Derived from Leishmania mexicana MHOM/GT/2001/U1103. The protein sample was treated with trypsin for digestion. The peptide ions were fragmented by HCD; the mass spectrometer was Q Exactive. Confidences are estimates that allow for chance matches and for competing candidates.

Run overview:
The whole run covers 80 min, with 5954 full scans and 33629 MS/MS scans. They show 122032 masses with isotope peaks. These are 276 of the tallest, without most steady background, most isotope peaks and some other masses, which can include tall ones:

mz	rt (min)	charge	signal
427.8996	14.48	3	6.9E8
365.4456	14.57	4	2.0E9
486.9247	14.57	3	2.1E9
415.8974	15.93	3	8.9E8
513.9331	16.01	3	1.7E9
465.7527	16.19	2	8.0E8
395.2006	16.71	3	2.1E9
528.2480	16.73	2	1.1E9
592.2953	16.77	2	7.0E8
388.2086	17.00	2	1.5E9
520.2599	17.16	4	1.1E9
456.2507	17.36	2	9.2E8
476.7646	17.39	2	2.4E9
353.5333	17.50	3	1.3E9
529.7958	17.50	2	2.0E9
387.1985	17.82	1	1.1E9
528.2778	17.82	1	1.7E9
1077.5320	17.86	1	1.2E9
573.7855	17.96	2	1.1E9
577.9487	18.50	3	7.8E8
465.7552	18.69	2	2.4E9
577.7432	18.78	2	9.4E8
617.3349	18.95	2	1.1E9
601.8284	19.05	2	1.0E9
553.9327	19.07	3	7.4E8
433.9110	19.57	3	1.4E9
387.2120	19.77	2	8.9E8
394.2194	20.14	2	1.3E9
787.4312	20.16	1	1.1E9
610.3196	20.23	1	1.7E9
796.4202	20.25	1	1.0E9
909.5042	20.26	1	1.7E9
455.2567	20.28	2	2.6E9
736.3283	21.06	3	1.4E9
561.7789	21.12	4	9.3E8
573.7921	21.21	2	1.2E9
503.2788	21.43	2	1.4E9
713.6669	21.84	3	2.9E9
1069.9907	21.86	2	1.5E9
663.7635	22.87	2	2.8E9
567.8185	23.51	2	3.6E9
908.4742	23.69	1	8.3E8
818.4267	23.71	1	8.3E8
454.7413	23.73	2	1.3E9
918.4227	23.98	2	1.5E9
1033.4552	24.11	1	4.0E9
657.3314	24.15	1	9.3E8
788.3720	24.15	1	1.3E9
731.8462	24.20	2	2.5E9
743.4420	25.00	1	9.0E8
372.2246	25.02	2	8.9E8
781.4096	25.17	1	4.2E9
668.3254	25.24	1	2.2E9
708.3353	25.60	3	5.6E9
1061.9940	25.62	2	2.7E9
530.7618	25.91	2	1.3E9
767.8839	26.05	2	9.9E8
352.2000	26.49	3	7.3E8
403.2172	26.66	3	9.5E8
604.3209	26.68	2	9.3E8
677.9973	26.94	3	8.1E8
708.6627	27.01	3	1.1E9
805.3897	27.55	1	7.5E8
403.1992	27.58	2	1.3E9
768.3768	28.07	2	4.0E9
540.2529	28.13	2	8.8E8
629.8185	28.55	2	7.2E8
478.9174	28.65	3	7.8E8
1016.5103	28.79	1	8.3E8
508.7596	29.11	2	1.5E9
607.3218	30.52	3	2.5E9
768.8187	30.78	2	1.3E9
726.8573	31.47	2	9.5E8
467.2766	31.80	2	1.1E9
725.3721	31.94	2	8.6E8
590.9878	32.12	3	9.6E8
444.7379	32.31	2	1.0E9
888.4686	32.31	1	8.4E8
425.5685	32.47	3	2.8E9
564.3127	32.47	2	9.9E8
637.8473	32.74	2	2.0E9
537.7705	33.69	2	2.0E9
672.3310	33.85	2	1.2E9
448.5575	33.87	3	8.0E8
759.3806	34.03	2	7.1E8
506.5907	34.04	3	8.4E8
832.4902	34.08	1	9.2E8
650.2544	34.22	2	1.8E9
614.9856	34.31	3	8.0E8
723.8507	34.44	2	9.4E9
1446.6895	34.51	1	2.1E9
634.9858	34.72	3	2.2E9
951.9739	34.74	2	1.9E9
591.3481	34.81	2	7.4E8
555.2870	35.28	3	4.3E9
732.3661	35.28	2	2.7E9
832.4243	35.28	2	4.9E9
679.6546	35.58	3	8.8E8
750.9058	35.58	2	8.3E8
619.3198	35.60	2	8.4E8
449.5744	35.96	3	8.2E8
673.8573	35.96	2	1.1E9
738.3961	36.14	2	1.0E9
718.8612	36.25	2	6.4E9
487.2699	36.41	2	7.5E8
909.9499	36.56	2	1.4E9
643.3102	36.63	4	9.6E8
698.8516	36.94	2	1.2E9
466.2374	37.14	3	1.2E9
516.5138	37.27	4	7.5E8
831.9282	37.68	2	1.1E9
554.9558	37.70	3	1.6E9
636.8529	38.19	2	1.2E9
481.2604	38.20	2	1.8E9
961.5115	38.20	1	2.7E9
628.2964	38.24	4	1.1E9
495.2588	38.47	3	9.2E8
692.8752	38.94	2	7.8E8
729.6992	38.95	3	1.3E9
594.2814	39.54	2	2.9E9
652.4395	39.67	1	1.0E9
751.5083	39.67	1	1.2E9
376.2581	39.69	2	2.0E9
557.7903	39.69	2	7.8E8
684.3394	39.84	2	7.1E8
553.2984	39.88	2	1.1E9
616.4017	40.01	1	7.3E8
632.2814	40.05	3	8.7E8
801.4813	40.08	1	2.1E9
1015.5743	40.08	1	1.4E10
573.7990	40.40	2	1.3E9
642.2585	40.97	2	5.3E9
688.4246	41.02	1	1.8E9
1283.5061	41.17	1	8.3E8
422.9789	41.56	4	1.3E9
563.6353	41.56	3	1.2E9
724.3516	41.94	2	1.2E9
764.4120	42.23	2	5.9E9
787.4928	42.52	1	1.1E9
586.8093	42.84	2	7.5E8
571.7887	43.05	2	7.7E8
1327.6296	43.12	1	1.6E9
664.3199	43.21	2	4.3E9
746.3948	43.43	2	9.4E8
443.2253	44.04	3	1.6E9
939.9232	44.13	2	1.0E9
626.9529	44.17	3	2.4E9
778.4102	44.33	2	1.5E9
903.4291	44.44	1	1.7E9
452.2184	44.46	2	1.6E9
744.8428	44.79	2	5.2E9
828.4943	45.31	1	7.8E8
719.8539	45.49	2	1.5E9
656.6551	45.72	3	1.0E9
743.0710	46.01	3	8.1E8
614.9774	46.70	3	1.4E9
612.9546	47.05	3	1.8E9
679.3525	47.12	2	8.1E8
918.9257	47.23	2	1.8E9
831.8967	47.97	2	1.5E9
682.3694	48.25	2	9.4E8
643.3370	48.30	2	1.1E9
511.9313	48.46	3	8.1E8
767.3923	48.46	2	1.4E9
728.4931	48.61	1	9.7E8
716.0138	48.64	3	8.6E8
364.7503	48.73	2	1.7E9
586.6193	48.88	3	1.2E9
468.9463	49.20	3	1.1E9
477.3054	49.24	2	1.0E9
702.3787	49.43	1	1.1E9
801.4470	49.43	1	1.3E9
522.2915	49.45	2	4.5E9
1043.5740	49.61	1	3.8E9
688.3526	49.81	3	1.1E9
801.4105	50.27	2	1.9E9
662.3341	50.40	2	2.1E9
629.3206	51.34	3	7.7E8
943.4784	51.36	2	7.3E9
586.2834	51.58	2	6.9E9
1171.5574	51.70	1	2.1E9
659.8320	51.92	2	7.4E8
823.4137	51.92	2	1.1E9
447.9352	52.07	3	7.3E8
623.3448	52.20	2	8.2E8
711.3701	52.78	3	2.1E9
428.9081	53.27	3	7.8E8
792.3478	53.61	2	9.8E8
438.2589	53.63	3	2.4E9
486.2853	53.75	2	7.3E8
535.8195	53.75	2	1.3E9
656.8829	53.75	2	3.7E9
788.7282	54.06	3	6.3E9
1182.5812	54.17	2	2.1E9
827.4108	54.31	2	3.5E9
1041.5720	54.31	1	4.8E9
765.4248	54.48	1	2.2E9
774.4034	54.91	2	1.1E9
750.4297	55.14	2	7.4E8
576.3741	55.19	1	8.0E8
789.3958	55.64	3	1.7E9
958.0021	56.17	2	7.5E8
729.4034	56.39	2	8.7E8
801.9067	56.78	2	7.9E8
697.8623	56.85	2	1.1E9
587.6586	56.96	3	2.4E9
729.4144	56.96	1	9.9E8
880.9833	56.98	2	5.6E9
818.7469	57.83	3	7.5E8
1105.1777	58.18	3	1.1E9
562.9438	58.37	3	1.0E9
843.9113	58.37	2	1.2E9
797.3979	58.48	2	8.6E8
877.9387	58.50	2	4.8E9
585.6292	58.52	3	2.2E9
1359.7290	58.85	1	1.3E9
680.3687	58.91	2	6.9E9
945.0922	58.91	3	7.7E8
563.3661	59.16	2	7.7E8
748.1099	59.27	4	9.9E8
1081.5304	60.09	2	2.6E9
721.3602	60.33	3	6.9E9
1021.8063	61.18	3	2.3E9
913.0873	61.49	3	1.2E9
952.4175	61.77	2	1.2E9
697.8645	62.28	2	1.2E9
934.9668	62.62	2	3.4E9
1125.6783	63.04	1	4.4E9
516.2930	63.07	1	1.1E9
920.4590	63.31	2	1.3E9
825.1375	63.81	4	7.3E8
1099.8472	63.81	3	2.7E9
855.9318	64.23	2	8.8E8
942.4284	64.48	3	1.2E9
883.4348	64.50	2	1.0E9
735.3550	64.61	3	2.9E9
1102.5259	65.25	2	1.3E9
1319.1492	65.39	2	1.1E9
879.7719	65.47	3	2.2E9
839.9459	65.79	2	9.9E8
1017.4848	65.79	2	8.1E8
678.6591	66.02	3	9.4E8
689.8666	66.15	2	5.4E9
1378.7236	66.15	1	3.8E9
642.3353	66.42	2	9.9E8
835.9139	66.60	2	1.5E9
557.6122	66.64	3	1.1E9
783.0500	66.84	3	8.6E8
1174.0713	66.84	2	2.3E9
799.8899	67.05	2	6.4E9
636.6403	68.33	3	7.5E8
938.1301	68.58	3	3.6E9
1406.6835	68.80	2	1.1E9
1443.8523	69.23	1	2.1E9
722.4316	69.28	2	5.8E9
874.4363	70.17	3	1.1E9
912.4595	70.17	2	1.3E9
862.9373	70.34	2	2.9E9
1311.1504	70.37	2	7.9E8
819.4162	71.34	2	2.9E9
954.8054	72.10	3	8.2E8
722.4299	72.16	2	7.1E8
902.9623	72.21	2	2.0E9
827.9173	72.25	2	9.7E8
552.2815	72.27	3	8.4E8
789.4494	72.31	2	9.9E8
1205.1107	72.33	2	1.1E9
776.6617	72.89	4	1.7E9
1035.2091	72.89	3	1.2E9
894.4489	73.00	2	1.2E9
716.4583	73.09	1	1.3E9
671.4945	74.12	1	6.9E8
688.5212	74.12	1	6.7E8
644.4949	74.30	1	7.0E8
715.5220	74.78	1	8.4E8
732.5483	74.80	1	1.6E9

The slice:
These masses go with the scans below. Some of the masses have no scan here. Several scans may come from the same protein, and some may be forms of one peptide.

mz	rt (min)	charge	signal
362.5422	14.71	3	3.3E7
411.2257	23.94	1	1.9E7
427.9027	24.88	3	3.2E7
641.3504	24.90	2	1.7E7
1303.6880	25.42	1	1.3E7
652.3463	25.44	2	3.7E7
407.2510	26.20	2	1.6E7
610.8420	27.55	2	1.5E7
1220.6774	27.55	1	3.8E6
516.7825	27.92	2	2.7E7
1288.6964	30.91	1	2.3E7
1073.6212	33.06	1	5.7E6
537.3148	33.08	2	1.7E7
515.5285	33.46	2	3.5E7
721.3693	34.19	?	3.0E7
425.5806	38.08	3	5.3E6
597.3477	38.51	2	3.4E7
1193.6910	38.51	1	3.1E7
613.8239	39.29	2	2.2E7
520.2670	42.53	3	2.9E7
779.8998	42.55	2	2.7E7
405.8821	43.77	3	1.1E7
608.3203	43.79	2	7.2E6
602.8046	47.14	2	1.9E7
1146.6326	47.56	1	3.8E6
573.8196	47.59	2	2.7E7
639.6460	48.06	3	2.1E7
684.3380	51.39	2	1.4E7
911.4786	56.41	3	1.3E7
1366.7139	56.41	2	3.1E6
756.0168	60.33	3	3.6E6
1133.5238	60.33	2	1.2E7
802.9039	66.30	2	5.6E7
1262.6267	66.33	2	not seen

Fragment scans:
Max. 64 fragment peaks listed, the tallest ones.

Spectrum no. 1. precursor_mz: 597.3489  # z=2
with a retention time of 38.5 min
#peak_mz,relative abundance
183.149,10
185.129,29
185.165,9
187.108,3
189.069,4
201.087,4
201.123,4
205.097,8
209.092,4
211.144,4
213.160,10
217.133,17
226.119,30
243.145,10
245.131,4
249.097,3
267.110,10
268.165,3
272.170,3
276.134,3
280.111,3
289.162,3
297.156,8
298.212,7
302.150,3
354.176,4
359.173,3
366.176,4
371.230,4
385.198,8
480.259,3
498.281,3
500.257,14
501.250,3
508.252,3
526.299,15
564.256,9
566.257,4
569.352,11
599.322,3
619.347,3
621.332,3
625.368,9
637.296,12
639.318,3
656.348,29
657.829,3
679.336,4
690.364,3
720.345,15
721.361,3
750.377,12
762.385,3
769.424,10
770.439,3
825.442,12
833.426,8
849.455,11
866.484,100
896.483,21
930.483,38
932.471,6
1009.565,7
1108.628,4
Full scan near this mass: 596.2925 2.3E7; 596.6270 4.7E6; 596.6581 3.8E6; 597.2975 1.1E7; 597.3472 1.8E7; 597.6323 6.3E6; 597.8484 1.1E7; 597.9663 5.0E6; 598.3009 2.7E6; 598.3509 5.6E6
What each peak is: 526.299 = y4; 625.368 = y5; 825.442 = y7; 896.483 = y8; 1009.565 = y9; 185.129 = b2; 298.212 = b3; 371.230 = y3-H2O
Shortlist: {"AILAAEVHELK": "almost certain"}
From: Dynein heavy chain (LMXM_33_3880, E9B5I1)

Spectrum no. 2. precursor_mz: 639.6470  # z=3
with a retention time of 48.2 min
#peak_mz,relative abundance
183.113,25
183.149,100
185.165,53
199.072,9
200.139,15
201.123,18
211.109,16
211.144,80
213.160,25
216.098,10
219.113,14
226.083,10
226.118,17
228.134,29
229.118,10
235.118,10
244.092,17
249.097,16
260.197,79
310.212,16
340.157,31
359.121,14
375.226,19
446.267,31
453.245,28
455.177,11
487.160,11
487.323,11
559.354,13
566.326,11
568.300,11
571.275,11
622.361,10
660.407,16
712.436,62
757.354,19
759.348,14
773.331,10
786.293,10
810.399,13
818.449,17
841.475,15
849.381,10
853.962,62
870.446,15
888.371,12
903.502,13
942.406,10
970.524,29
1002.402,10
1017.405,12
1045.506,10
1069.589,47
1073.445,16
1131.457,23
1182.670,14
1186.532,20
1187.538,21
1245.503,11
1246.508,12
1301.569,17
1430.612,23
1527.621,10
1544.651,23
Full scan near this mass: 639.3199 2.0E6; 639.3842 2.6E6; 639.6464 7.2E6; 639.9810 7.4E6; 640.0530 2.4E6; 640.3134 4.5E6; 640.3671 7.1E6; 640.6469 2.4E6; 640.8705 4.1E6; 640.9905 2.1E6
What each peak is: 260.197 = y2; 375.226 = y3; 446.267 = y4; 559.354 = y5; 1045.506 = y9; 228.134 = b2; 211.109 = b2-NH3; 340.157 = b3-NH3; 455.177 = b4-NH3; 200.139 = a2
Shortlist: {"INEDLMRPC[Carbamidomethyl]DNIADLK": "highly likely"}
From: Dynein heavy chain (LMXM_33_3880, E9B5I1)

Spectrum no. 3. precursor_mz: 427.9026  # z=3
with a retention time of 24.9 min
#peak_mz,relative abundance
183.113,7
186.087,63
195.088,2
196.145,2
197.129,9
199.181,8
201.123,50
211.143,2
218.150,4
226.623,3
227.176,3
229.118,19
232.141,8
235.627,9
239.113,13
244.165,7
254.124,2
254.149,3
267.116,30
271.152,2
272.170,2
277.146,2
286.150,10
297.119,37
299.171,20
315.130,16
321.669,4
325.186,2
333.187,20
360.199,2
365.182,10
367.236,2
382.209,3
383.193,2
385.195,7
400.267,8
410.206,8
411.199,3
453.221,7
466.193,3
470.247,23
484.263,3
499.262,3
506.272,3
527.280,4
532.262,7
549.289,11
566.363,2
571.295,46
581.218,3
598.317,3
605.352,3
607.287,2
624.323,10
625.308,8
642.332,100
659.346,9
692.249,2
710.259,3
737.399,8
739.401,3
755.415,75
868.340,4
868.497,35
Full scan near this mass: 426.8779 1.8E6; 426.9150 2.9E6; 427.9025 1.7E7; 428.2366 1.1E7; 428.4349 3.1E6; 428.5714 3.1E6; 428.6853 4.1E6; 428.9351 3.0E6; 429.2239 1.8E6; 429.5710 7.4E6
What each peak is: 232.141 = y2; 333.187 = y3; 470.247 = y4; 235.627 = y4 2+; 571.295 = y5; 286.150 = y5 2+; 642.332 = y6; 321.669 = y6 2+; 755.415 = y7; 868.497 = y8; 229.118 = b2; 527.280 = b5; 453.221 = y4-NH3; 226.623 = y4-H2O 2+; 277.146 = y5-H2O 2+; 624.323 = y6-H2O; 625.308 = y6-NH3; 737.399 = y7-H2O; 201.123 = a2; 186.087 = GQ internal; 199.181 = LL-CO internal; 227.176 = LL internal; 239.113 = TH internal; 297.119 = EGQ-H2O internal; 299.171 = GQL internal; 315.130 = EGQ internal; 411.199 = ATHT internal
Shortlist: {"VEGQLLATHTGR": "almost certain"}
From: Dynein heavy chain (LMXM_33_3880, E9B5I1)

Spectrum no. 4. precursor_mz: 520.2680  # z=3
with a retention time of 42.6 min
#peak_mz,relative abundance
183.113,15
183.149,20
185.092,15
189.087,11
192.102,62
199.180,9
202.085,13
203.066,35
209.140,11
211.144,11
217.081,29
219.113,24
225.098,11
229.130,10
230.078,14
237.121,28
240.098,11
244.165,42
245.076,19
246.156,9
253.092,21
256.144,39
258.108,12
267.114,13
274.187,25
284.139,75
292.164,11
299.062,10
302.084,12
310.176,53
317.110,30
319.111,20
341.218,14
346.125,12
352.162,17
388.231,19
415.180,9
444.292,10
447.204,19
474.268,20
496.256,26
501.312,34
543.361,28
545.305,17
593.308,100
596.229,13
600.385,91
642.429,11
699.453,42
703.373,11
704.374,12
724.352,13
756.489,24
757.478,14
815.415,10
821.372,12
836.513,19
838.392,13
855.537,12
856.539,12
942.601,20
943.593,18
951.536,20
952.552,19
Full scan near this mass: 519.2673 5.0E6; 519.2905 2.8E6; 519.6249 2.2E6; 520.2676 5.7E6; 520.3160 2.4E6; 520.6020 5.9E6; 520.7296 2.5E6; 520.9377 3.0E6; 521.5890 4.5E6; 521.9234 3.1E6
What each peak is: 246.156 = y2; 388.231 = y4; 501.312 = y5; 600.385 = y6; 699.453 = y7; 836.513 = y8; 951.536 = y9; 229.130 = y2-NH3; 237.121 = a2
Shortlist: {"YTDEVDHVVLAAAR": "almost certain"}
From: Dynein heavy chain (LMXM_33_3880, E9B5I1)

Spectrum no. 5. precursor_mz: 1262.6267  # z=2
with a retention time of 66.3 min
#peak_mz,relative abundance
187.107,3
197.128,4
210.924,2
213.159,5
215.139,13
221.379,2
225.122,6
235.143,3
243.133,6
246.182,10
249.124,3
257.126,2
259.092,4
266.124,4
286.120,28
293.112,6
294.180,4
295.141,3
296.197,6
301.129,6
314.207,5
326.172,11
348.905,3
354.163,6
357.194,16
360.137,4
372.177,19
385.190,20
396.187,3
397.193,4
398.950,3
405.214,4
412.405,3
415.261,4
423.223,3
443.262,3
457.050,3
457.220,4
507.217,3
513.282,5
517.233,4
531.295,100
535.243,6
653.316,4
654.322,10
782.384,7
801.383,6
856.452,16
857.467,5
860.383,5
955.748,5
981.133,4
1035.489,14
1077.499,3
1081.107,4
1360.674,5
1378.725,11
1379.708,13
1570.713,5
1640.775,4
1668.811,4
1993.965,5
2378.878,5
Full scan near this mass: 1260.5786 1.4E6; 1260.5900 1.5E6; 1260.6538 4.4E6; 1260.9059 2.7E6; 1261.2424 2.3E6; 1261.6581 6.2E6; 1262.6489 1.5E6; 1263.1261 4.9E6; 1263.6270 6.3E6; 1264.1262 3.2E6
What each peak is: 246.182 = y2; 531.295 = y5; 856.452 = y8; 243.133 = b2; 372.177 = b3; 535.243 = b4; 1668.811 = b14; 1993.965 = b17; 225.122 = b2-H2O; 354.163 = b3-H2O; 517.233 = b4-H2O; 215.139 = a2; 286.120 = PGM internal; 326.172 = PLD internal; 385.190 = PGMV internal; 423.223 = PLDP internal; 457.220 = HYGV internal
Shortlist: {"EIEYVYSSLQHYGVPLDPGMVK": "highly likely"}
From: Dynein heavy chain (LMXM_33_3880, E9B5I1)

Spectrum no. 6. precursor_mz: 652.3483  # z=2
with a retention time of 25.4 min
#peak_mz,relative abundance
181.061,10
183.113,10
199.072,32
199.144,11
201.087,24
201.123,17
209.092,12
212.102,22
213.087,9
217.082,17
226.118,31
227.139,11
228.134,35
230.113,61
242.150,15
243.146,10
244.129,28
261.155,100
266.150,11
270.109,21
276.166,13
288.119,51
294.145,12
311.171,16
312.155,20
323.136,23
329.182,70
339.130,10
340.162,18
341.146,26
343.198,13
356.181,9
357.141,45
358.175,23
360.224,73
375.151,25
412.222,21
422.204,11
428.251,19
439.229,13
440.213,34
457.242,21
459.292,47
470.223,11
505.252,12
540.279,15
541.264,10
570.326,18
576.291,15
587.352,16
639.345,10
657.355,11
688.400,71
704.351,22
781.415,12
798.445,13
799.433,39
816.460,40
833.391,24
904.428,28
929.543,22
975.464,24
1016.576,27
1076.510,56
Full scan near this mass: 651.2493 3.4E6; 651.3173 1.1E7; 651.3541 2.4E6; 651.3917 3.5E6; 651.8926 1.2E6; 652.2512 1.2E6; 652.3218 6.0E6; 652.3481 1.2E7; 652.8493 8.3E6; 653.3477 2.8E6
What each peak is: 261.155 = y2; 360.224 = y3; 459.292 = y4; 587.352 = y5; 688.400 = y6; 816.460 = y7; 929.543 = y8; 1016.576 = y9; 288.119 = b3; 375.151 = b4; 243.146 = y2-H2O; 244.129 = y2-NH3; 343.198 = y3-NH3; 570.326 = y5-NH3; 798.445 = y7-H2O; 799.433 = y7-NH3; 270.109 = b3-H2O; 357.141 = b4-H2O; 470.223 = b5-H2O; 183.113 = SL-H2O internal; 199.072 = ES-H2O internal; 199.144 = VV internal; 201.087 = AE internal; 201.123 = SL internal; 212.102 = QT-H2O internal; 217.082 = ES internal; 230.113 = QT internal; 242.150 = LQ internal; 340.162 = QTQ-H2O internal; 358.175 = QTQ internal; 428.251 = TQVV internal; 457.242 = QTQV internal
Shortlist: {"SAESLQTQVVNK": "almost certain"}
From: Dynein heavy chain (LMXM_33_3880, E9B5I1)
Probable second peptide in the scan: VQTAAEQAAAMGR, charge 2, m/z 652.32; its peaks: 228.134 = b2; 329.182 = b3; 505.252 = y5; 576.291 = y6; 704.351 = y7; 833.391 = y8; 904.428 = y9; 975.464 = y10; 1076.510 = y11

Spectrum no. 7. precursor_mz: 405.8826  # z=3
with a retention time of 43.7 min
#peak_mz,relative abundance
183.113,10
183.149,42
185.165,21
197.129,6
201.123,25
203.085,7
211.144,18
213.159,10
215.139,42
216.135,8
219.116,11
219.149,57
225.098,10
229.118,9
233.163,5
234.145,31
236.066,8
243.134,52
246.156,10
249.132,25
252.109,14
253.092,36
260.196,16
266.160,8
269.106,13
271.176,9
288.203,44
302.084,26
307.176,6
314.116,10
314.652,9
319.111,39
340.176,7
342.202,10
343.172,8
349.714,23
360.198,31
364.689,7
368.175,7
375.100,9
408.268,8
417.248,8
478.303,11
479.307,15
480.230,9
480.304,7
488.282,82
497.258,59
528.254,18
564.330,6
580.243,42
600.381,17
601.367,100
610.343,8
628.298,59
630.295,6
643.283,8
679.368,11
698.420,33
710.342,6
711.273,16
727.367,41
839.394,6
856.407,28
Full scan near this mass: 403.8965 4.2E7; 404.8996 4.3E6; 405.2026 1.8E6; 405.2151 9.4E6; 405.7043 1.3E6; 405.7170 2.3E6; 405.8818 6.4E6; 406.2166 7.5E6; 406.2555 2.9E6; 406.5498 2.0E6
What each peak is: 246.156 = y2; 360.198 = y3; 497.258 = y4; 249.132 = y4 2+; 628.298 = y5; 314.652 = y5 2+; 727.367 = y6; 856.407 = y7; 343.172 = y3-NH3; 480.230 = y4-NH3; 710.342 = y6-NH3; 219.149 = a2; 342.202 = VLE internal; 368.175 = VMH internal
Shortlist: {"FVLEVMHNAR": "almost certain"}
From: Dynein heavy chain (LMXM_33_3880, E9B5I1)

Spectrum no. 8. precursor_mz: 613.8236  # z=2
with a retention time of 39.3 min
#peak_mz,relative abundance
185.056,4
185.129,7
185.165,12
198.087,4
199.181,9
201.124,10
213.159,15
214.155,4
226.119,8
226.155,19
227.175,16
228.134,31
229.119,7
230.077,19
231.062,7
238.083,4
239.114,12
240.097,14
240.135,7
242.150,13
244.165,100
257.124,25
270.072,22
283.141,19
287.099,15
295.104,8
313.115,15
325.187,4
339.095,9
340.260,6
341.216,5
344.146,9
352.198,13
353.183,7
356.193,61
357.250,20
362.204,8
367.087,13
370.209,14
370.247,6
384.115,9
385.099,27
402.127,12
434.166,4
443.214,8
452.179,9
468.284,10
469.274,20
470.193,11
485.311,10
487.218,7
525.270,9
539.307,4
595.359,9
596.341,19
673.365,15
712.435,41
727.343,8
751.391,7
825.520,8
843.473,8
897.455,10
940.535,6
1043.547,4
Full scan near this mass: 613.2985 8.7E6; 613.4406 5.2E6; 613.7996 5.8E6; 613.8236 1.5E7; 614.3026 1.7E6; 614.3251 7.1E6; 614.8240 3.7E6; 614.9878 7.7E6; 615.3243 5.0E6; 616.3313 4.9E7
What each peak is: 244.165 = y2; 357.250 = y3; 485.311 = y4; 712.435 = y6; 825.520 = y7; 287.099 = b3; 402.127 = b4; 226.155 = y2-H2O; 468.284 = y4-NH3; 596.341 = y5-NH3; 270.072 = b3-NH3; 384.115 = b4-H2O; 385.099 = b4-NH3; 341.216 = IVQ internal; 344.146 = DDI internal; 356.193 = VQQ internal; 370.209 = QQL internal; 443.214 = DDIV internal; 469.274 = IVQQ internal
Shortlist: {"GNDDIVQQLPK": "almost certain"}
From: Dynein heavy chain (LMXM_33_3880, E9B5I1)

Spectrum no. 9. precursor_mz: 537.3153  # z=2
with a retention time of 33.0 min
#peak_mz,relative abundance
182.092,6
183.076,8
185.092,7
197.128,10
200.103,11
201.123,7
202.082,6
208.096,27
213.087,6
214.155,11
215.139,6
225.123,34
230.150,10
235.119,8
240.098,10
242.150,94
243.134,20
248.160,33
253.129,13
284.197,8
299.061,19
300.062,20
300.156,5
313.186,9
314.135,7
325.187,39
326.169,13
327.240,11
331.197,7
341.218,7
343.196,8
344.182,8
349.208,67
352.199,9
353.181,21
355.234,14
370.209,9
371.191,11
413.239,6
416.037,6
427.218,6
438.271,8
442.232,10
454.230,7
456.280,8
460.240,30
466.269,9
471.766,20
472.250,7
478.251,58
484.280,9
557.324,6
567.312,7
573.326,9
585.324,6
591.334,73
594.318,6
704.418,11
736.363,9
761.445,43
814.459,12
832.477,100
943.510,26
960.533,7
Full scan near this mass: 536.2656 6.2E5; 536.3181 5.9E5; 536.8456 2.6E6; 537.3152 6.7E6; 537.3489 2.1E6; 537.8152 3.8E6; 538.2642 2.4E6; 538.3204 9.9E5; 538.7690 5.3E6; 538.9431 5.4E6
What each peak is: 248.160 = y2; 349.208 = y3; 478.251 = y4; 591.334 = y5; 704.418 = y6; 761.445 = y7; 832.477 = y8; 960.533 = y9; 242.150 = b2; 313.186 = b3; 370.209 = b4; 230.150 = y2-H2O; 331.197 = y3-H2O; 460.240 = y4-H2O; 573.326 = y5-H2O; 814.459 = y8-H2O; 943.510 = y9-NH3; 471.766 = y9-H2O 2+; 225.123 = b2-NH3; 352.199 = b4-H2O; 353.181 = b4-NH3; 466.269 = b5-NH3; 214.155 = a2; 200.103 = QA internal; 215.139 = IE-CO internal; 243.134 = IE internal; 284.197 = GII internal; 326.169 = IET-H2O internal; 344.182 = IET internal; 355.234 = AGII internal; 413.239 = GIIE internal
Shortlist: {"IQAGIIETTK": "almost certain"}
From: Dynein heavy chain (LMXM_33_3880, E9B5I1)

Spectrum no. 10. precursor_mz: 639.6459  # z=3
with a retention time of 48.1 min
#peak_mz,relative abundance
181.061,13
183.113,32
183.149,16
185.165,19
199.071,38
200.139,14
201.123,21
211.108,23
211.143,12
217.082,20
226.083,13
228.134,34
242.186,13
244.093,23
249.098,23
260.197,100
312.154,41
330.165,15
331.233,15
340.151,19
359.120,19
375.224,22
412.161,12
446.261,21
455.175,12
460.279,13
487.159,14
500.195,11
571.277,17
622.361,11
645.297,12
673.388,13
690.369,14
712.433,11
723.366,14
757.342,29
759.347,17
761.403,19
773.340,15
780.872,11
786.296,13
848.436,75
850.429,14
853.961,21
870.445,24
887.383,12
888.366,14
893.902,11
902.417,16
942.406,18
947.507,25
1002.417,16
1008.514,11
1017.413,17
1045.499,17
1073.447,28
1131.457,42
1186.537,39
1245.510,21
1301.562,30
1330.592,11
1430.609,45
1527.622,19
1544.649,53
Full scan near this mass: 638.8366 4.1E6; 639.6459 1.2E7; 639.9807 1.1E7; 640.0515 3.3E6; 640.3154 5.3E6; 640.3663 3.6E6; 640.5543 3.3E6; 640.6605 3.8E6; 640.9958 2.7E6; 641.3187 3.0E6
Same precursor as scan 2 and at about the same time. Recurring here: that scan's b2, y2, y3, y4 and y9.
What each peak is: 260.197 = y2; 375.224 = y3; 446.261 = y4; 673.388 = y6; 1045.499 = y9; 723.366 = y12 2+; 780.872 = y13 2+; 902.417 = y15 2+; 228.134 = b2; 242.186 = y2-H2O; 893.902 = y15-NH3 2+; 211.108 = b2-NH3; 340.151 = b3-NH3; 455.175 = b4-NH3; 200.139 = a2; 359.120 = NED internal; 487.159 = PC[Carbamidomethyl]DN internal
Shortlist: {"INEDLMRPC[Carbamidomethyl]DNIADLK": "almost certain"}
From: Dynein heavy chain (LMXM_33_3880, E9B5I1)
Probable second peptide in the scan: ESLVSATEELAK, charge 2, m/z 638.84; its peaks: 217.082 = b2; 330.165 = b3; 331.233 = y3; 460.279 = y4; 690.369 = y6; 761.403 = y7; 848.436 = y8; 947.507 = y9

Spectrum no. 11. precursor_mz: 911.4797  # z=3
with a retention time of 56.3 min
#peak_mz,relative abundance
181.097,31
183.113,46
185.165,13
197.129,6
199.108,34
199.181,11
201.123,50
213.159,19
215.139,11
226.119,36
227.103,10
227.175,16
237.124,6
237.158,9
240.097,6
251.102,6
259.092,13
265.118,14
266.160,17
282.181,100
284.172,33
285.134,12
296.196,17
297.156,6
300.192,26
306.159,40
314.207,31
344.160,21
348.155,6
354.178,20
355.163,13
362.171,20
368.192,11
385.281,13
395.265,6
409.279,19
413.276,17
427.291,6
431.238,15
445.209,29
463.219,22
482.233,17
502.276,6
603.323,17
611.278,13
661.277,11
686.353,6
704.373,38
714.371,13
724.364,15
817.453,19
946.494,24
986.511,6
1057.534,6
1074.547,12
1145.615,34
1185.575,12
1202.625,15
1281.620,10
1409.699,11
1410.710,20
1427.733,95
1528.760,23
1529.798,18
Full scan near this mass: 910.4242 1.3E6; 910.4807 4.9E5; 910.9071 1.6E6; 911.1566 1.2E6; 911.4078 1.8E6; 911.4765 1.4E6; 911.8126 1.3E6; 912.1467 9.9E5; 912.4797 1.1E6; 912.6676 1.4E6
What each peak is: 284.172 = y2; 431.238 = y3; 502.276 = y4; 603.323 = y5; 704.373 = y6; 817.453 = y7; 946.494 = y8; 1074.547 = y9; 1202.625 = y10; 1427.733 = y12; 714.371 = y12 2+; 1528.760 = y13; 201.123 = b2; 300.192 = b3; 413.276 = b4; 266.160 = y2-H2O; 686.353 = y6-H2O; 1057.534 = y9-NH3; 1185.575 = y10-NH3; 1409.699 = y12-H2O; 1410.710 = y12-NH3; 183.113 = b2-H2O; 282.181 = b3-H2O; 395.265 = b4-H2O; 385.281 = a4; 181.097 = PT-H2O internal; 185.165 = VL-CO internal; 197.129 = LT-H2O internal; 199.108 = PT internal; 199.181 = LL-CO internal; 213.159 = VL internal; 215.139 = LT internal; 226.119 = PQ internal; 227.103 = EP internal; 227.175 = LL internal; 237.124 = TY-CO internal; 265.118 = TY internal; 285.134 = FH internal; 296.196 = TVL-H2O internal; 314.207 = TVL internal; 344.160 = PTY-H2O internal; 354.178 = PQQ internal; 362.171 = PTY internal; 427.291 = TVLL internal; 463.219 = PTYT internal; 482.233 = PQQQ internal; 611.278 = PQQQE internal; 724.364 = PQQQEI internal
Shortlist: {"VTVLLTSEPTYTPQQQEITTAFHK": "almost certain"}
From: Dynein heavy chain (LMXM_33_3880, E9B5I1)

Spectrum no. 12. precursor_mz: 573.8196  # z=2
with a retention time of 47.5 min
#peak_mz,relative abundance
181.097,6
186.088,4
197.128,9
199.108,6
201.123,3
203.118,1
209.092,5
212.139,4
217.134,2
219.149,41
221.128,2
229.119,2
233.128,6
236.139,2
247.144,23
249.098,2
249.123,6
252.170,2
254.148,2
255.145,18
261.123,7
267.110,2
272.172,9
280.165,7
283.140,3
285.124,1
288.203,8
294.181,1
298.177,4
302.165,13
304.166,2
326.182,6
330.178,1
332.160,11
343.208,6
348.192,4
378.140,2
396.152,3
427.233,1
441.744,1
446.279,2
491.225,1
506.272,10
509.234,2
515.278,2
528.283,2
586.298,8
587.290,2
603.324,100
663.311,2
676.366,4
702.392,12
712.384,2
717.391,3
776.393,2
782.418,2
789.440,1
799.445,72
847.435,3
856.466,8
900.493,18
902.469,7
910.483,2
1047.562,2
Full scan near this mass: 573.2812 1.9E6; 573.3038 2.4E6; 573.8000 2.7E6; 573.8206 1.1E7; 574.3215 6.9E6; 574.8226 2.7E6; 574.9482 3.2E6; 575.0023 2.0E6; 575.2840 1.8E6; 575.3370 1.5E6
What each peak is: 272.172 = y2; 343.208 = y3; 506.272 = y4; 603.324 = y5; 302.165 = y5 2+; 702.392 = y6; 799.445 = y7; 900.493 = y8; 1047.562 = y9; 247.144 = b2; 348.192 = b3; 255.145 = y2-NH3; 326.182 = y3-NH3; 586.298 = y5-NH3; 782.418 = y7-NH3; 441.744 = y8-H2O 2+; 515.278 = y9-H2O 2+; 330.178 = b3-H2O; 427.233 = b4-H2O; 219.149 = a2; 181.097 = TP-H2O internal; 197.128 = PV internal; 199.108 = TP internal; 221.128 = FT-CO internal; 233.128 = PY-CO internal; 249.123 = FT internal; 261.123 = PY internal; 280.165 = TPV-H2O internal; 294.181 = PVP internal; 298.177 = TPV internal; 332.160 = PYA internal; 528.283 = PVPYA internal
Shortlist: {"VFTPVPYAPR": "almost certain"}
From: Dynein heavy chain (LMXM_33_3880, E9B5I1)

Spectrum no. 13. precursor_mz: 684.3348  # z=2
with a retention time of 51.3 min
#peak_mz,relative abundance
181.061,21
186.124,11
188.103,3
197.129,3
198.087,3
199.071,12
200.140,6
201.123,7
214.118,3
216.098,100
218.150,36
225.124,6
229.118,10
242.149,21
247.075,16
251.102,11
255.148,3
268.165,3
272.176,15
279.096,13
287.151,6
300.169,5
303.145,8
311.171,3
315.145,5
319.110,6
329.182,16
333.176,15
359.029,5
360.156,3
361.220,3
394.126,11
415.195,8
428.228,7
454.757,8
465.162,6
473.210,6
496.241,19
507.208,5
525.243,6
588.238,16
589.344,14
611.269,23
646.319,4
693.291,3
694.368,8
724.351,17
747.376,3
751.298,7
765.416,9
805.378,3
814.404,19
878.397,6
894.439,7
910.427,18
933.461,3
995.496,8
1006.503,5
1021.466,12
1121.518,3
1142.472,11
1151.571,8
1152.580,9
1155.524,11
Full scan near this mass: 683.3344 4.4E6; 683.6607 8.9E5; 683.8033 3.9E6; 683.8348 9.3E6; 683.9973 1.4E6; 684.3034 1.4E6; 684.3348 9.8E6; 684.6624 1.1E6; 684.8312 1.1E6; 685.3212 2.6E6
What each peak is: 218.150 = y2; 333.176 = y3; 496.241 = y4; 611.269 = y5; 724.351 = y6; 910.427 = y7; 1151.571 = y9; 216.098 = b2; 329.182 = b3; 200.140 = y2-H2O; 201.123 = y2-NH3; 1021.466 = y8-NH3; 198.087 = b2-H2O; 199.071 = b2-NH3; 311.171 = b3-H2O; 188.103 = a2; 229.118 = ID internal; 242.149 = QL internal; 251.102 = DY-CO internal; 272.176 = WI-CO internal; 279.096 = DY internal; 287.151 = QW-CO internal; 300.169 = WI internal; 315.145 = QW internal; 394.126 = DYD internal; 415.195 = WID internal; 428.228 = LQW internal; 465.162 = DYDA internal; 507.208 = IDYD internal; 1152.580 = y9 isotope
Shortlist: {"SQLQWIDYDAK via the M+1 peak": "almost certain"}
From: Dynein heavy chain (LMXM_33_3880, E9B5I1)

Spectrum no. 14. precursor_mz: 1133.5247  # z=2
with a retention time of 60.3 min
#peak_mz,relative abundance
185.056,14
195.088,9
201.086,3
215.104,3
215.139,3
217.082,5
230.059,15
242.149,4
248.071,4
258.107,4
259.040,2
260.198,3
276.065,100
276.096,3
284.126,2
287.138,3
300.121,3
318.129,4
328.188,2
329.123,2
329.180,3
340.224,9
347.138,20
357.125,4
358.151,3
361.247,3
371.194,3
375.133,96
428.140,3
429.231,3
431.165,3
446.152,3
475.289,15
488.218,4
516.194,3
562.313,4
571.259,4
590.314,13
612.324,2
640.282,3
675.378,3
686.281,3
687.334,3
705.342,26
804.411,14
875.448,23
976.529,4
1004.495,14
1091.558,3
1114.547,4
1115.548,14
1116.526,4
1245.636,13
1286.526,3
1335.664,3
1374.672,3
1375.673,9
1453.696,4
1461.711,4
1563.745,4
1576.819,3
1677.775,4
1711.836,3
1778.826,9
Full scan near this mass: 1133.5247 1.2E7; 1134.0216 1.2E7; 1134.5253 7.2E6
What each peak is: 260.198 = y2; 361.247 = y3; 475.289 = y4; 590.314 = y5; 705.342 = y6; 804.411 = y7; 875.448 = y8; 1004.495 = y9; 1245.636 = y11; 1374.672 = y12; 1461.711 = y13; 1677.775 = y15; 1778.826 = y16; 276.065 = b2; 375.133 = b3; 488.218 = b4; 687.334 = y6-H2O; 1114.547 = y10-H2O; 357.125 = b3-H2O; 571.259 = b5-H2O; 686.281 = b6-H2O; 248.071 = a2; 347.138 = a3; 201.086 = EA internal; 215.104 = DV internal; 215.139 = LT internal; 217.082 = TD internal; 242.149 = IQ internal; 258.107 = QE internal; 300.121 = TDT-H2O internal; 318.129 = TDT internal; 328.188 = DVL internal; 329.180 = NTL internal; 371.194 = EIQ internal; 446.152 = DDNT internal
Shortlist: {"C[Carbamidomethyl]DVLTDTSEIQEAVDDNTLK": "almost certain"}
From: Dynein heavy chain (LMXM_33_3880, E9B5I1)

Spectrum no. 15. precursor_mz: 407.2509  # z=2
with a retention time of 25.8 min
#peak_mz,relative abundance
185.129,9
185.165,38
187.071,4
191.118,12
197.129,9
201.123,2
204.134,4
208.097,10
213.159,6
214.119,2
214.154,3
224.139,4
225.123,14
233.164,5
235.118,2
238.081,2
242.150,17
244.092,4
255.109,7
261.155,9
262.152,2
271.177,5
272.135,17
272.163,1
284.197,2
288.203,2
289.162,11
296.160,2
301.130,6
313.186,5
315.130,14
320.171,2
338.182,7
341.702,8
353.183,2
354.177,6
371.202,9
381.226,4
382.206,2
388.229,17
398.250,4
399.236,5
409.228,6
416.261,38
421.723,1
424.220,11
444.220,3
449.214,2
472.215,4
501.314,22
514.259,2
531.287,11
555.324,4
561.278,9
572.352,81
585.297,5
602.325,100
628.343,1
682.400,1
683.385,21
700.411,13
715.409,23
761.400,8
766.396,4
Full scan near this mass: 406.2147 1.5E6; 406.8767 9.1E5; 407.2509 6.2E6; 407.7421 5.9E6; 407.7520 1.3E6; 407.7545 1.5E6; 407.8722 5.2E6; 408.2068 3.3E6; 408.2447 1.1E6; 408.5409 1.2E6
What each peak is: 289.162 = y2; 388.229 = y3; 501.314 = y4; 572.352 = y5; 700.411 = y6; 242.150 = b2; 313.186 = b3; 272.135 = y2-NH3; 371.202 = y3-NH3; 555.324 = y5-NH3; 683.385 = y6-NH3; 224.139 = b2-H2O; 225.123 = b2-NH3; 296.160 = b3-NH3; 214.154 = a2; 398.250 = parent-H2O 2+
Shortlist: {"LQALVNR": "almost certain"}
From: Dynein heavy chain (LMXM_33_3880, E9B5I1)
Probable second peptide in the scan: VIADQLR, charge 2, m/z 407.74; its peaks: 213.159 = b2; 284.197 = b3; 288.203 = y2; 416.261 = y3; 531.287 = y4; 602.325 = y5; 715.409 = y6

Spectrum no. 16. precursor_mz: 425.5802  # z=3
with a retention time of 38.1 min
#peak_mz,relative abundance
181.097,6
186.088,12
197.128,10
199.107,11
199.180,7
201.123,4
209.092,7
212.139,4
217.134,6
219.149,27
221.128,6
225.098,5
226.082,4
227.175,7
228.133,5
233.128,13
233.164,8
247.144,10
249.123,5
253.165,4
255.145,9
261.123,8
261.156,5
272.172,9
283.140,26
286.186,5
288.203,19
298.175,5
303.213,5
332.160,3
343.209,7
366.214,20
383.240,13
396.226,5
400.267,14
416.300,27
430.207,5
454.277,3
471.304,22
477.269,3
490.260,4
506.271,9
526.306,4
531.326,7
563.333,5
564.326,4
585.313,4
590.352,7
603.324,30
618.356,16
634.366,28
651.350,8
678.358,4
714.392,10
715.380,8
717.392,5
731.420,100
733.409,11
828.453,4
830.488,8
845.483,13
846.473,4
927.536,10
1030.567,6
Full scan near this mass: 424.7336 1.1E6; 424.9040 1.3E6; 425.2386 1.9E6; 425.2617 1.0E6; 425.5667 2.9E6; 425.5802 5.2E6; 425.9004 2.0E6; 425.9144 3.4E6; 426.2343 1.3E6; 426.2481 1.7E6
Relative to scan 12, the neutral mass is about 128.09 Da heavier. Shared peaks include scan 12's b2. Shifted by that mass, divided by the ion's charge: that scan's y2 to 400.267 (y3 here), y3 to 471.304 (y4 here), y4 to 634.366 (y5 here), y5 to 731.420 (y6 here), y5 2+ to 366.214 (y6 2+ here).
What each peak is: 303.213 = y2; 400.267 = y3; 471.304 = y4; 634.366 = y5; 731.420 = y6; 366.214 = y6 2+; 830.488 = y7; 927.536 = y8; 247.144 = b2; 286.186 = y2-NH3; 383.240 = y3-NH3; 454.277 = y4-NH3; 714.392 = y6-NH3; 526.306 = b5-H2O; 219.149 = a2; 181.097 = TP-H2O internal; 197.128 = PV internal; 199.107 = TP internal; 221.128 = FT-CO internal; 233.128 = PY-CO internal; 249.123 = FT internal; 261.123 = PY internal; 298.175 = TPV internal; 332.160 = PYA internal; 585.313 = PYAPR internal
Shortlist: {"VFTPVPYAPRK": "almost certain"}
From: Dynein heavy chain (LMXM_33_3880, E9B5I1)
Probable second peptide in the scan: FPGQLNSDLRK, charge 3, m/z 425.57; its peaks: 416.300 = y3; 430.207 = b4; 531.326 = y4; 618.356 = y5; 845.483 = y7; 1030.567 = y9

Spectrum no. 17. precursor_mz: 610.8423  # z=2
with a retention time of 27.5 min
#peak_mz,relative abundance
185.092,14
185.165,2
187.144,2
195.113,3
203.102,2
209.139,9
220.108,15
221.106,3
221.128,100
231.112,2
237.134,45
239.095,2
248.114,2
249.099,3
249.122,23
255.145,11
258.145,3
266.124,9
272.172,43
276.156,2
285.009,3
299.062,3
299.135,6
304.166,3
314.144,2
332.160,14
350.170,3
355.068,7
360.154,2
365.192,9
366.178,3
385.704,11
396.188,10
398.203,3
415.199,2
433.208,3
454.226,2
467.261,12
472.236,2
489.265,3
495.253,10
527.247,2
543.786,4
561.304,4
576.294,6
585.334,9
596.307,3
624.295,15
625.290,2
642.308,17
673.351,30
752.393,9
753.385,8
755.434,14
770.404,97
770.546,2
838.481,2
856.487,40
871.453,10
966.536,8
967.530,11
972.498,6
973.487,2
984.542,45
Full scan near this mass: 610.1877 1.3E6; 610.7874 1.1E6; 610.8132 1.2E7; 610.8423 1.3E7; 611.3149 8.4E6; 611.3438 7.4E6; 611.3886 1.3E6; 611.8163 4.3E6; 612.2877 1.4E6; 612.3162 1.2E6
What each peak is: 272.172 = y2; 585.334 = y5; 755.434 = y7; 856.487 = y8; 984.542 = y9; 561.304 = y10 2+; 237.134 = b2; 365.192 = b3; 255.145 = y2-NH3; 838.481 = y8-H2O; 966.536 = y9-H2O; 967.530 = y9-NH3; 209.139 = a2
Shortlist: {"VHQTGIALEPR": "almost certain"}
From: Dynein heavy chain (LMXM_33_3880, E9B5I1)
Probable second peptide in the scan: TFTTPPSNVEK, charge 2, m/z 610.81; its peaks: 249.122 = b2; 276.156 = y2; 350.170 = b3; 489.265 = y4; 576.294 = y5; 673.351 = y6; 770.404 = y7; 871.453 = y8; 972.498 = y9

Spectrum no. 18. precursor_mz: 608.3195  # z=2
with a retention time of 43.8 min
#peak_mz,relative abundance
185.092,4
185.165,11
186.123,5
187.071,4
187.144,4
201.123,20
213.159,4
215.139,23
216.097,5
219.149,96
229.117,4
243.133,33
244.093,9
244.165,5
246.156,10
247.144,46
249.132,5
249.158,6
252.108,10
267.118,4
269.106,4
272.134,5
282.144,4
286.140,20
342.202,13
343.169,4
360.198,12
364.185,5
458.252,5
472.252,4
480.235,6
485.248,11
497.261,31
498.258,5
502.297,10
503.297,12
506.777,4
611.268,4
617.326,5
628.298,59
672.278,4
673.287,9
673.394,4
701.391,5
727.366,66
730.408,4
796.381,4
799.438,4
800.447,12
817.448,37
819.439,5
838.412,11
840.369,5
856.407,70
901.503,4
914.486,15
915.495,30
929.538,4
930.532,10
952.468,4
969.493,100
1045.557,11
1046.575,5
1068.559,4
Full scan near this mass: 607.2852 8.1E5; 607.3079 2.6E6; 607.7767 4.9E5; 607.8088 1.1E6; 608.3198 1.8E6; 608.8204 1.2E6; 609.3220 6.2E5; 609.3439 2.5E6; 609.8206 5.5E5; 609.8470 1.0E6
Same neutral mass as scan 7, in a different charge state and at about the same time. Recurring here: scan 7's y2, y3, y4, y5, y6 and y7.
What each peak is: 246.156 = y2; 360.198 = y3; 497.261 = y4; 628.298 = y5; 727.366 = y6; 364.185 = y6 2+; 856.407 = y7; 969.493 = y8; 485.248 = y8 2+; 1068.559 = y9; 247.144 = b2; 343.169 = y3-NH3; 480.235 = y4-NH3; 611.268 = y5-NH3; 952.468 = b8-H2O; 219.149 = a2; 185.165 = VL-CO internal; 201.123 = EV-CO internal; 213.159 = VL internal; 215.139 = LE-CO internal; 229.117 = EV internal; 243.133 = LE internal; 252.108 = HN internal; 269.106 = MH internal; 342.202 = VLE internal
Shortlist: {"FVLEVMHNAR": "almost certain"}
From: Dynein heavy chain (LMXM_33_3880, E9B5I1)

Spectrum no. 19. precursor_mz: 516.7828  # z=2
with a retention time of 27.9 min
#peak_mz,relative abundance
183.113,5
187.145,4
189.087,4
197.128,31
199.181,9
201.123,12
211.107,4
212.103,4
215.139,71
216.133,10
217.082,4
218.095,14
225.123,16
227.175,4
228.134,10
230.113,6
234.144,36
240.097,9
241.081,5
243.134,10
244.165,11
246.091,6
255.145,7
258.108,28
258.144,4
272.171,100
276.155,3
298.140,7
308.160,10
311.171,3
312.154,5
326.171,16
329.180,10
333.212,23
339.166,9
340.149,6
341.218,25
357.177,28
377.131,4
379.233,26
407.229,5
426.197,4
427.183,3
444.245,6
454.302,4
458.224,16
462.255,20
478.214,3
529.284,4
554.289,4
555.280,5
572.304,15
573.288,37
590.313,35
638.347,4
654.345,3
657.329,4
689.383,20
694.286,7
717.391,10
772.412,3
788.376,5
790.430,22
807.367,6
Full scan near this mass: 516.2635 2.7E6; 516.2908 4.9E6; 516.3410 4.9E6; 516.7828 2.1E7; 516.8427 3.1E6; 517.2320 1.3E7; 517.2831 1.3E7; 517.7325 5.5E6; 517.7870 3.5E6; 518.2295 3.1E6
What each peak is: 234.144 = y2; 333.212 = y3; 462.255 = y4; 590.313 = y5; 689.383 = y6; 790.430 = y7; 243.134 = b2; 216.133 = y2-H2O; 444.245 = y4-H2O; 572.304 = y5-H2O; 573.288 = y5-NH3; 772.412 = y7-H2O; 225.123 = b2-H2O; 326.171 = b3-H2O; 215.139 = a2; 183.113 = TV-H2O internal; 201.123 = TV internal; 228.134 = VQ internal; 230.113 = QE-CO internal; 240.097 = QE-H2O internal; 258.108 = QE internal; 311.171 = TVQ-H2O internal; 329.180 = TVQ internal; 339.166 = VQE-H2O internal; 357.177 = VQE internal; 458.224 = TVQE internal
Shortlist: {"ELTVQEVSK": "almost certain"}
From: Dynein heavy chain (LMXM_33_3880, E9B5I1)

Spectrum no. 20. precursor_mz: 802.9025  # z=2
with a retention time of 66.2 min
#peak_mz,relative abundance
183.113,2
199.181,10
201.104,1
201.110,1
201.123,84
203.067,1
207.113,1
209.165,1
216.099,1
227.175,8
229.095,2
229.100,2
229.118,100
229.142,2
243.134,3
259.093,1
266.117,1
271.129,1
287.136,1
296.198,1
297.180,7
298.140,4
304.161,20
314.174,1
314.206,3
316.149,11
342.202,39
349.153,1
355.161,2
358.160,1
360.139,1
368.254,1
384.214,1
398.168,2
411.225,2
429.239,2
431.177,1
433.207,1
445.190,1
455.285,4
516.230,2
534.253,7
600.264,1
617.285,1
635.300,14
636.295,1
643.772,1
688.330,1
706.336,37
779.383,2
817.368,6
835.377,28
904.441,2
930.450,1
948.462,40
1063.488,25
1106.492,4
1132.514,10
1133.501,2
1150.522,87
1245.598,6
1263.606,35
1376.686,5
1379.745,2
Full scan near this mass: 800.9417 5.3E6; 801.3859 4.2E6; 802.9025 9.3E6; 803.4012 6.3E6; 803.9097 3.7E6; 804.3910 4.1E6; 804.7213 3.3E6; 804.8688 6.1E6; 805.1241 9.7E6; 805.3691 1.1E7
What each peak is: 304.161 = y2; 433.207 = y3; 534.253 = y4; 635.300 = y5; 706.336 = y6; 835.377 = y7; 948.462 = y8; 1063.488 = y9; 1150.522 = y10; 1263.606 = y11; 1376.686 = y12; 229.118 = b2; 342.202 = b3; 455.285 = b4; 287.136 = y2-NH3; 617.285 = y5-H2O; 688.330 = y6-H2O; 817.368 = y7-H2O; 930.450 = y8-H2O; 1132.514 = y10-H2O; 1133.501 = y10-NH3; 1245.598 = y11-H2O; 201.123 = a2; 314.206 = a3; 199.181 = LL-CO internal; 203.067 = SD internal; 227.175 = LL internal; 243.134 = LE internal; 259.093 = EE internal; 298.140 = LSD-H2O internal; 316.149 = LSD internal; 358.160 = DLE internal; 360.139 = TEE internal; 445.190 = SDLE internal
Shortlist: {"DLLLSDLEATTEER": "almost certain"}
From: Dynein heavy chain (LMXM_33_3880, E9B5I1)

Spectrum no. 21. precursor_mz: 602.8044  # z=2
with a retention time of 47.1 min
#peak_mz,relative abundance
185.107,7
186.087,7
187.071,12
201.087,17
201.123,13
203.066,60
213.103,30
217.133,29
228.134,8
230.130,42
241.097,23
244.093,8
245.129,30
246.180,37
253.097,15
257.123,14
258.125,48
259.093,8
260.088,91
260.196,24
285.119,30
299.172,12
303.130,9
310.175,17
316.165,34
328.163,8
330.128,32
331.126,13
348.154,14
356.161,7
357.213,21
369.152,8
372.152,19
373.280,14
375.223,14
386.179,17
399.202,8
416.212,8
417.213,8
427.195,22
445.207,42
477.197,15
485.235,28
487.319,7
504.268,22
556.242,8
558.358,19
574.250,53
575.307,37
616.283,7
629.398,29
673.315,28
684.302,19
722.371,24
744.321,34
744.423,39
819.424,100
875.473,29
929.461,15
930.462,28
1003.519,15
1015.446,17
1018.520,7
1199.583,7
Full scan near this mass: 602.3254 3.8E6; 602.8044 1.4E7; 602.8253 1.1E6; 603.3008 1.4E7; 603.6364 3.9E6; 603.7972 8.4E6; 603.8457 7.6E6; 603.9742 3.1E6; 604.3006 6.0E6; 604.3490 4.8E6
What each peak is: 246.180 = y2; 375.223 = y3; 504.268 = y4; 575.307 = y5; 722.371 = y6; 819.424 = y7; 1018.520 = y9; 258.125 = b2; 386.179 = b3; 357.213 = y3-H2O; 929.461 = y8-H2O; 930.462 = y8-NH3; 369.152 = b3-NH3; 684.302 = b6-NH3; 230.130 = a2; 316.165 = PFA internal; 330.128 = AEE internal; 348.154 = FAE internal; 445.207 = PFAE internal; 477.197 = FAEE internal; 574.250 = PFAEE internal; 673.315 = PFAEEV internal
Shortlist: {"WAQPFAEEVK": "almost certain"}
From: Dynein heavy chain (LMXM_33_3880, E9B5I1)

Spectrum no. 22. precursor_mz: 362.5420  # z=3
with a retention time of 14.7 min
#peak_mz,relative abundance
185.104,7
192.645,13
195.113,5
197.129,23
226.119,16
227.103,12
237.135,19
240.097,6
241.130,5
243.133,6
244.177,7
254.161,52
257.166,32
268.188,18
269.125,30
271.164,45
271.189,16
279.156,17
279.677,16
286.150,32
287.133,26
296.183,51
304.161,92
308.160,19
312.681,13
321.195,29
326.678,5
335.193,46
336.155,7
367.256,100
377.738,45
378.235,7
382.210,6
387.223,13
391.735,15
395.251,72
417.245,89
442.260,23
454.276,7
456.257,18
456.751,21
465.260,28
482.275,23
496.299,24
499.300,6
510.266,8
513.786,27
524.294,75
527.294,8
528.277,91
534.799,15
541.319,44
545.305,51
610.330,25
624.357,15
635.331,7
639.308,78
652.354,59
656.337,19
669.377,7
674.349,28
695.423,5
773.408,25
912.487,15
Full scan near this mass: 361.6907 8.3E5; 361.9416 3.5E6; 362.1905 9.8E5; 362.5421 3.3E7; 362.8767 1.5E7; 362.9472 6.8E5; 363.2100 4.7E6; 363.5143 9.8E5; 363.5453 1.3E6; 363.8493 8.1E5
What each peak is: 304.161 = y2; 417.245 = y3; 545.305 = y4; 674.349 = y5; 773.408 = y6; 465.260 = y7 2+; 541.319 = b4; 271.164 = b4 2+; 669.377 = b5; 335.193 = b5 2+; 391.735 = b6 2+; 456.257 = b7 2+; 286.150 = y2-H2O; 287.133 = y2-NH3; 527.294 = y4-H2O; 528.277 = y4-NH3; 656.337 = y5-H2O; 912.487 = y7-NH3; 456.751 = y7-NH3 2+; 296.183 = b2-NH3; 395.251 = b3-NH3; 524.294 = b4-NH3; 652.354 = b5-NH3; 326.678 = b5-NH3 2+; 243.133 = LE internal
Shortlist: {"RRVEQLER": "highly likely"}
From: Dynein heavy chain (LMXM_33_3880, E9B5I1)

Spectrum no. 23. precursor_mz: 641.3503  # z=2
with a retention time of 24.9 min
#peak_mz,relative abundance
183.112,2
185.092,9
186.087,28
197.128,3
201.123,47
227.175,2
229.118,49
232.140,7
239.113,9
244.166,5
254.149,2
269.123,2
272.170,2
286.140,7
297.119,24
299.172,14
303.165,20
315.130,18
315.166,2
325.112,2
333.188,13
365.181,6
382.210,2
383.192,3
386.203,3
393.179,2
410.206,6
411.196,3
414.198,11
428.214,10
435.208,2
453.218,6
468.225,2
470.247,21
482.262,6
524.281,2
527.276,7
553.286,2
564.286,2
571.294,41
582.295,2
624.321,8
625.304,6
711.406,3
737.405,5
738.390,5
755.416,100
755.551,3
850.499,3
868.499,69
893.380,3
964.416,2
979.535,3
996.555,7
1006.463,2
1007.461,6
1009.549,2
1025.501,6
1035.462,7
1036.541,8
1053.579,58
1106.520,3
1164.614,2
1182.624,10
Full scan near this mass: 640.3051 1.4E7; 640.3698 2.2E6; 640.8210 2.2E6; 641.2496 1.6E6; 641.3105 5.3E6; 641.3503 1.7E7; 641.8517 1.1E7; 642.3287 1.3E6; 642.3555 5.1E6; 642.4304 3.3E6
Same neutral mass as scan 3, at another charge and at about the same time. Recurring here: scan 3's b2, y2, y3, y4, y5, y7 and y8.
What each peak is: 232.140 = y2; 333.188 = y3; 470.247 = y4; 571.294 = y5; 755.416 = y7; 868.499 = y8; 996.555 = y9; 1053.579 = y10; 1182.624 = y11; 229.118 = b2; 286.140 = b3; 414.198 = b4; 711.406 = b7; 453.218 = y4-NH3; 553.286 = y5-H2O; 624.321 = y6-H2O; 625.304 = y6-NH3; 737.405 = y7-H2O; 738.390 = y7-NH3; 979.535 = y9-NH3; 1164.614 = y11-H2O; 201.123 = a2; 386.203 = a4; 186.087 = GQ internal; 227.175 = LL internal; 239.113 = TH internal; 297.119 = EGQ-H2O internal; 299.172 = GQL internal; 315.130 = EGQ internal; 411.196 = ATHT internal; 428.214 = EGQL internal
Shortlist: {"VEGQLLATHTGR": "almost certain"}
From: Dynein heavy chain (LMXM_33_3880, E9B5I1)

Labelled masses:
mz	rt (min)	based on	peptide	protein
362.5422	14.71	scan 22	RRVEQLER	Dynein heavy chain (E9B5I1)
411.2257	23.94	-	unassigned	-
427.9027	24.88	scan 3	VEGQLLATHTGR	Dynein heavy chain (E9B5I1)
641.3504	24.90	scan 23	VEGQLLATHTGR	Dynein heavy chain (E9B5I1)
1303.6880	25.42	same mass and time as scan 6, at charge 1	SAESLQTQVVNK	Dynein heavy chain (E9B5I1)
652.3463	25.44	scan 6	SAESLQTQVVNK	Dynein heavy chain (E9B5I1)
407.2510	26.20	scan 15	LQALVNR	Dynein heavy chain (E9B5I1)
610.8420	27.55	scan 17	VHQTGIALEPR	Dynein heavy chain (E9B5I1)
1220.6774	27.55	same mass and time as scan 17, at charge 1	VHQTGIALEPR	Dynein heavy chain (E9B5I1)
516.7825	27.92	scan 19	ELTVQEVSK	Dynein heavy chain (E9B5I1)
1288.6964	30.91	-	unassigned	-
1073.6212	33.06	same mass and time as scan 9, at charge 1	IQAGIIETTK	Dynein heavy chain (E9B5I1)
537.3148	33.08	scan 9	IQAGIIETTK	Dynein heavy chain (E9B5I1)
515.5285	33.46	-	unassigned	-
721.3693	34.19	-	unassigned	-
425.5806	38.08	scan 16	VFTPVPYAPRK	Dynein heavy chain (E9B5I1)
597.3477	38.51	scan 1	AILAAEVHELK	Dynein heavy chain (E9B5I1)
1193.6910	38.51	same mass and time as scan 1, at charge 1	AILAAEVHELK	Dynein heavy chain (E9B5I1)
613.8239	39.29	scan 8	GNDDIVQQLPK	Dynein heavy chain (E9B5I1)
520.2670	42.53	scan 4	YTDEVDHVVLAAAR	Dynein heavy chain (E9B5I1)
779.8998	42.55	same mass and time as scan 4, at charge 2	YTDEVDHVVLAAAR	Dynein heavy chain (E9B5I1)
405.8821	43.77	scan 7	FVLEVMHNAR	Dynein heavy chain (E9B5I1)
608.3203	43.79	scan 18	FVLEVMHNAR	Dynein heavy chain (E9B5I1)
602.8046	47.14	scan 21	WAQPFAEEVK	Dynein heavy chain (E9B5I1)
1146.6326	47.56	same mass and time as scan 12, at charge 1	VFTPVPYAPR	Dynein heavy chain (E9B5I1)
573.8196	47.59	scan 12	VFTPVPYAPR	Dynein heavy chain (E9B5I1)
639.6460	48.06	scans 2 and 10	INEDLMRPC[Carbamidomethyl]DNIADLK	Dynein heavy chain (E9B5I1)
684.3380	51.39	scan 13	SQLQWIDYDAK via the M+1 peak	Dynein heavy chain (E9B5I1)
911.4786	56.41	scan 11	VTVLLTSEPTYTPQQQEITTAFHK	Dynein heavy chain (E9B5I1)
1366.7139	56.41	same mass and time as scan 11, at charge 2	VTVLLTSEPTYTPQQQEITTAFHK	Dynein heavy chain (E9B5I1)
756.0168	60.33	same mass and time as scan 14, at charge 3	C[Carbamidomethyl]DVLTDTSEIQEAVDDNTLK	Dynein heavy chain (E9B5I1)
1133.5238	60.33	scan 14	C[Carbamidomethyl]DVLTDTSEIQEAVDDNTLK	Dynein heavy chain (E9B5I1)
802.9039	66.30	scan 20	DLLLSDLEATTEER	Dynein heavy chain (E9B5I1)
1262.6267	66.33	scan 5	EIEYVYSSLQHYGVPLDPGMVK	Dynein heavy chain (E9B5I1)

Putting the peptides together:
- Scans 1, 2, 3, 4, 5, 6, 7, 8, 9, 10, 11, 12, 13, 14, 15, 16, 17, 18, 19, 20, 21, 22 and 23: 20 peptides of Dynein heavy chain (LMXM_33_3880, E9B5I1). These scans cover residues 823-833, 874-885, 918-925, 940-951, 1003-1036, 1082-1088, 1125-1135, 1202-1227, 1239-1260, 1276-1286, 1292-1300, 1399-1412, 1488-1501, 1520-1530, 1535-1554, 1563-1572 and 1604-1614 of its 4644 residues.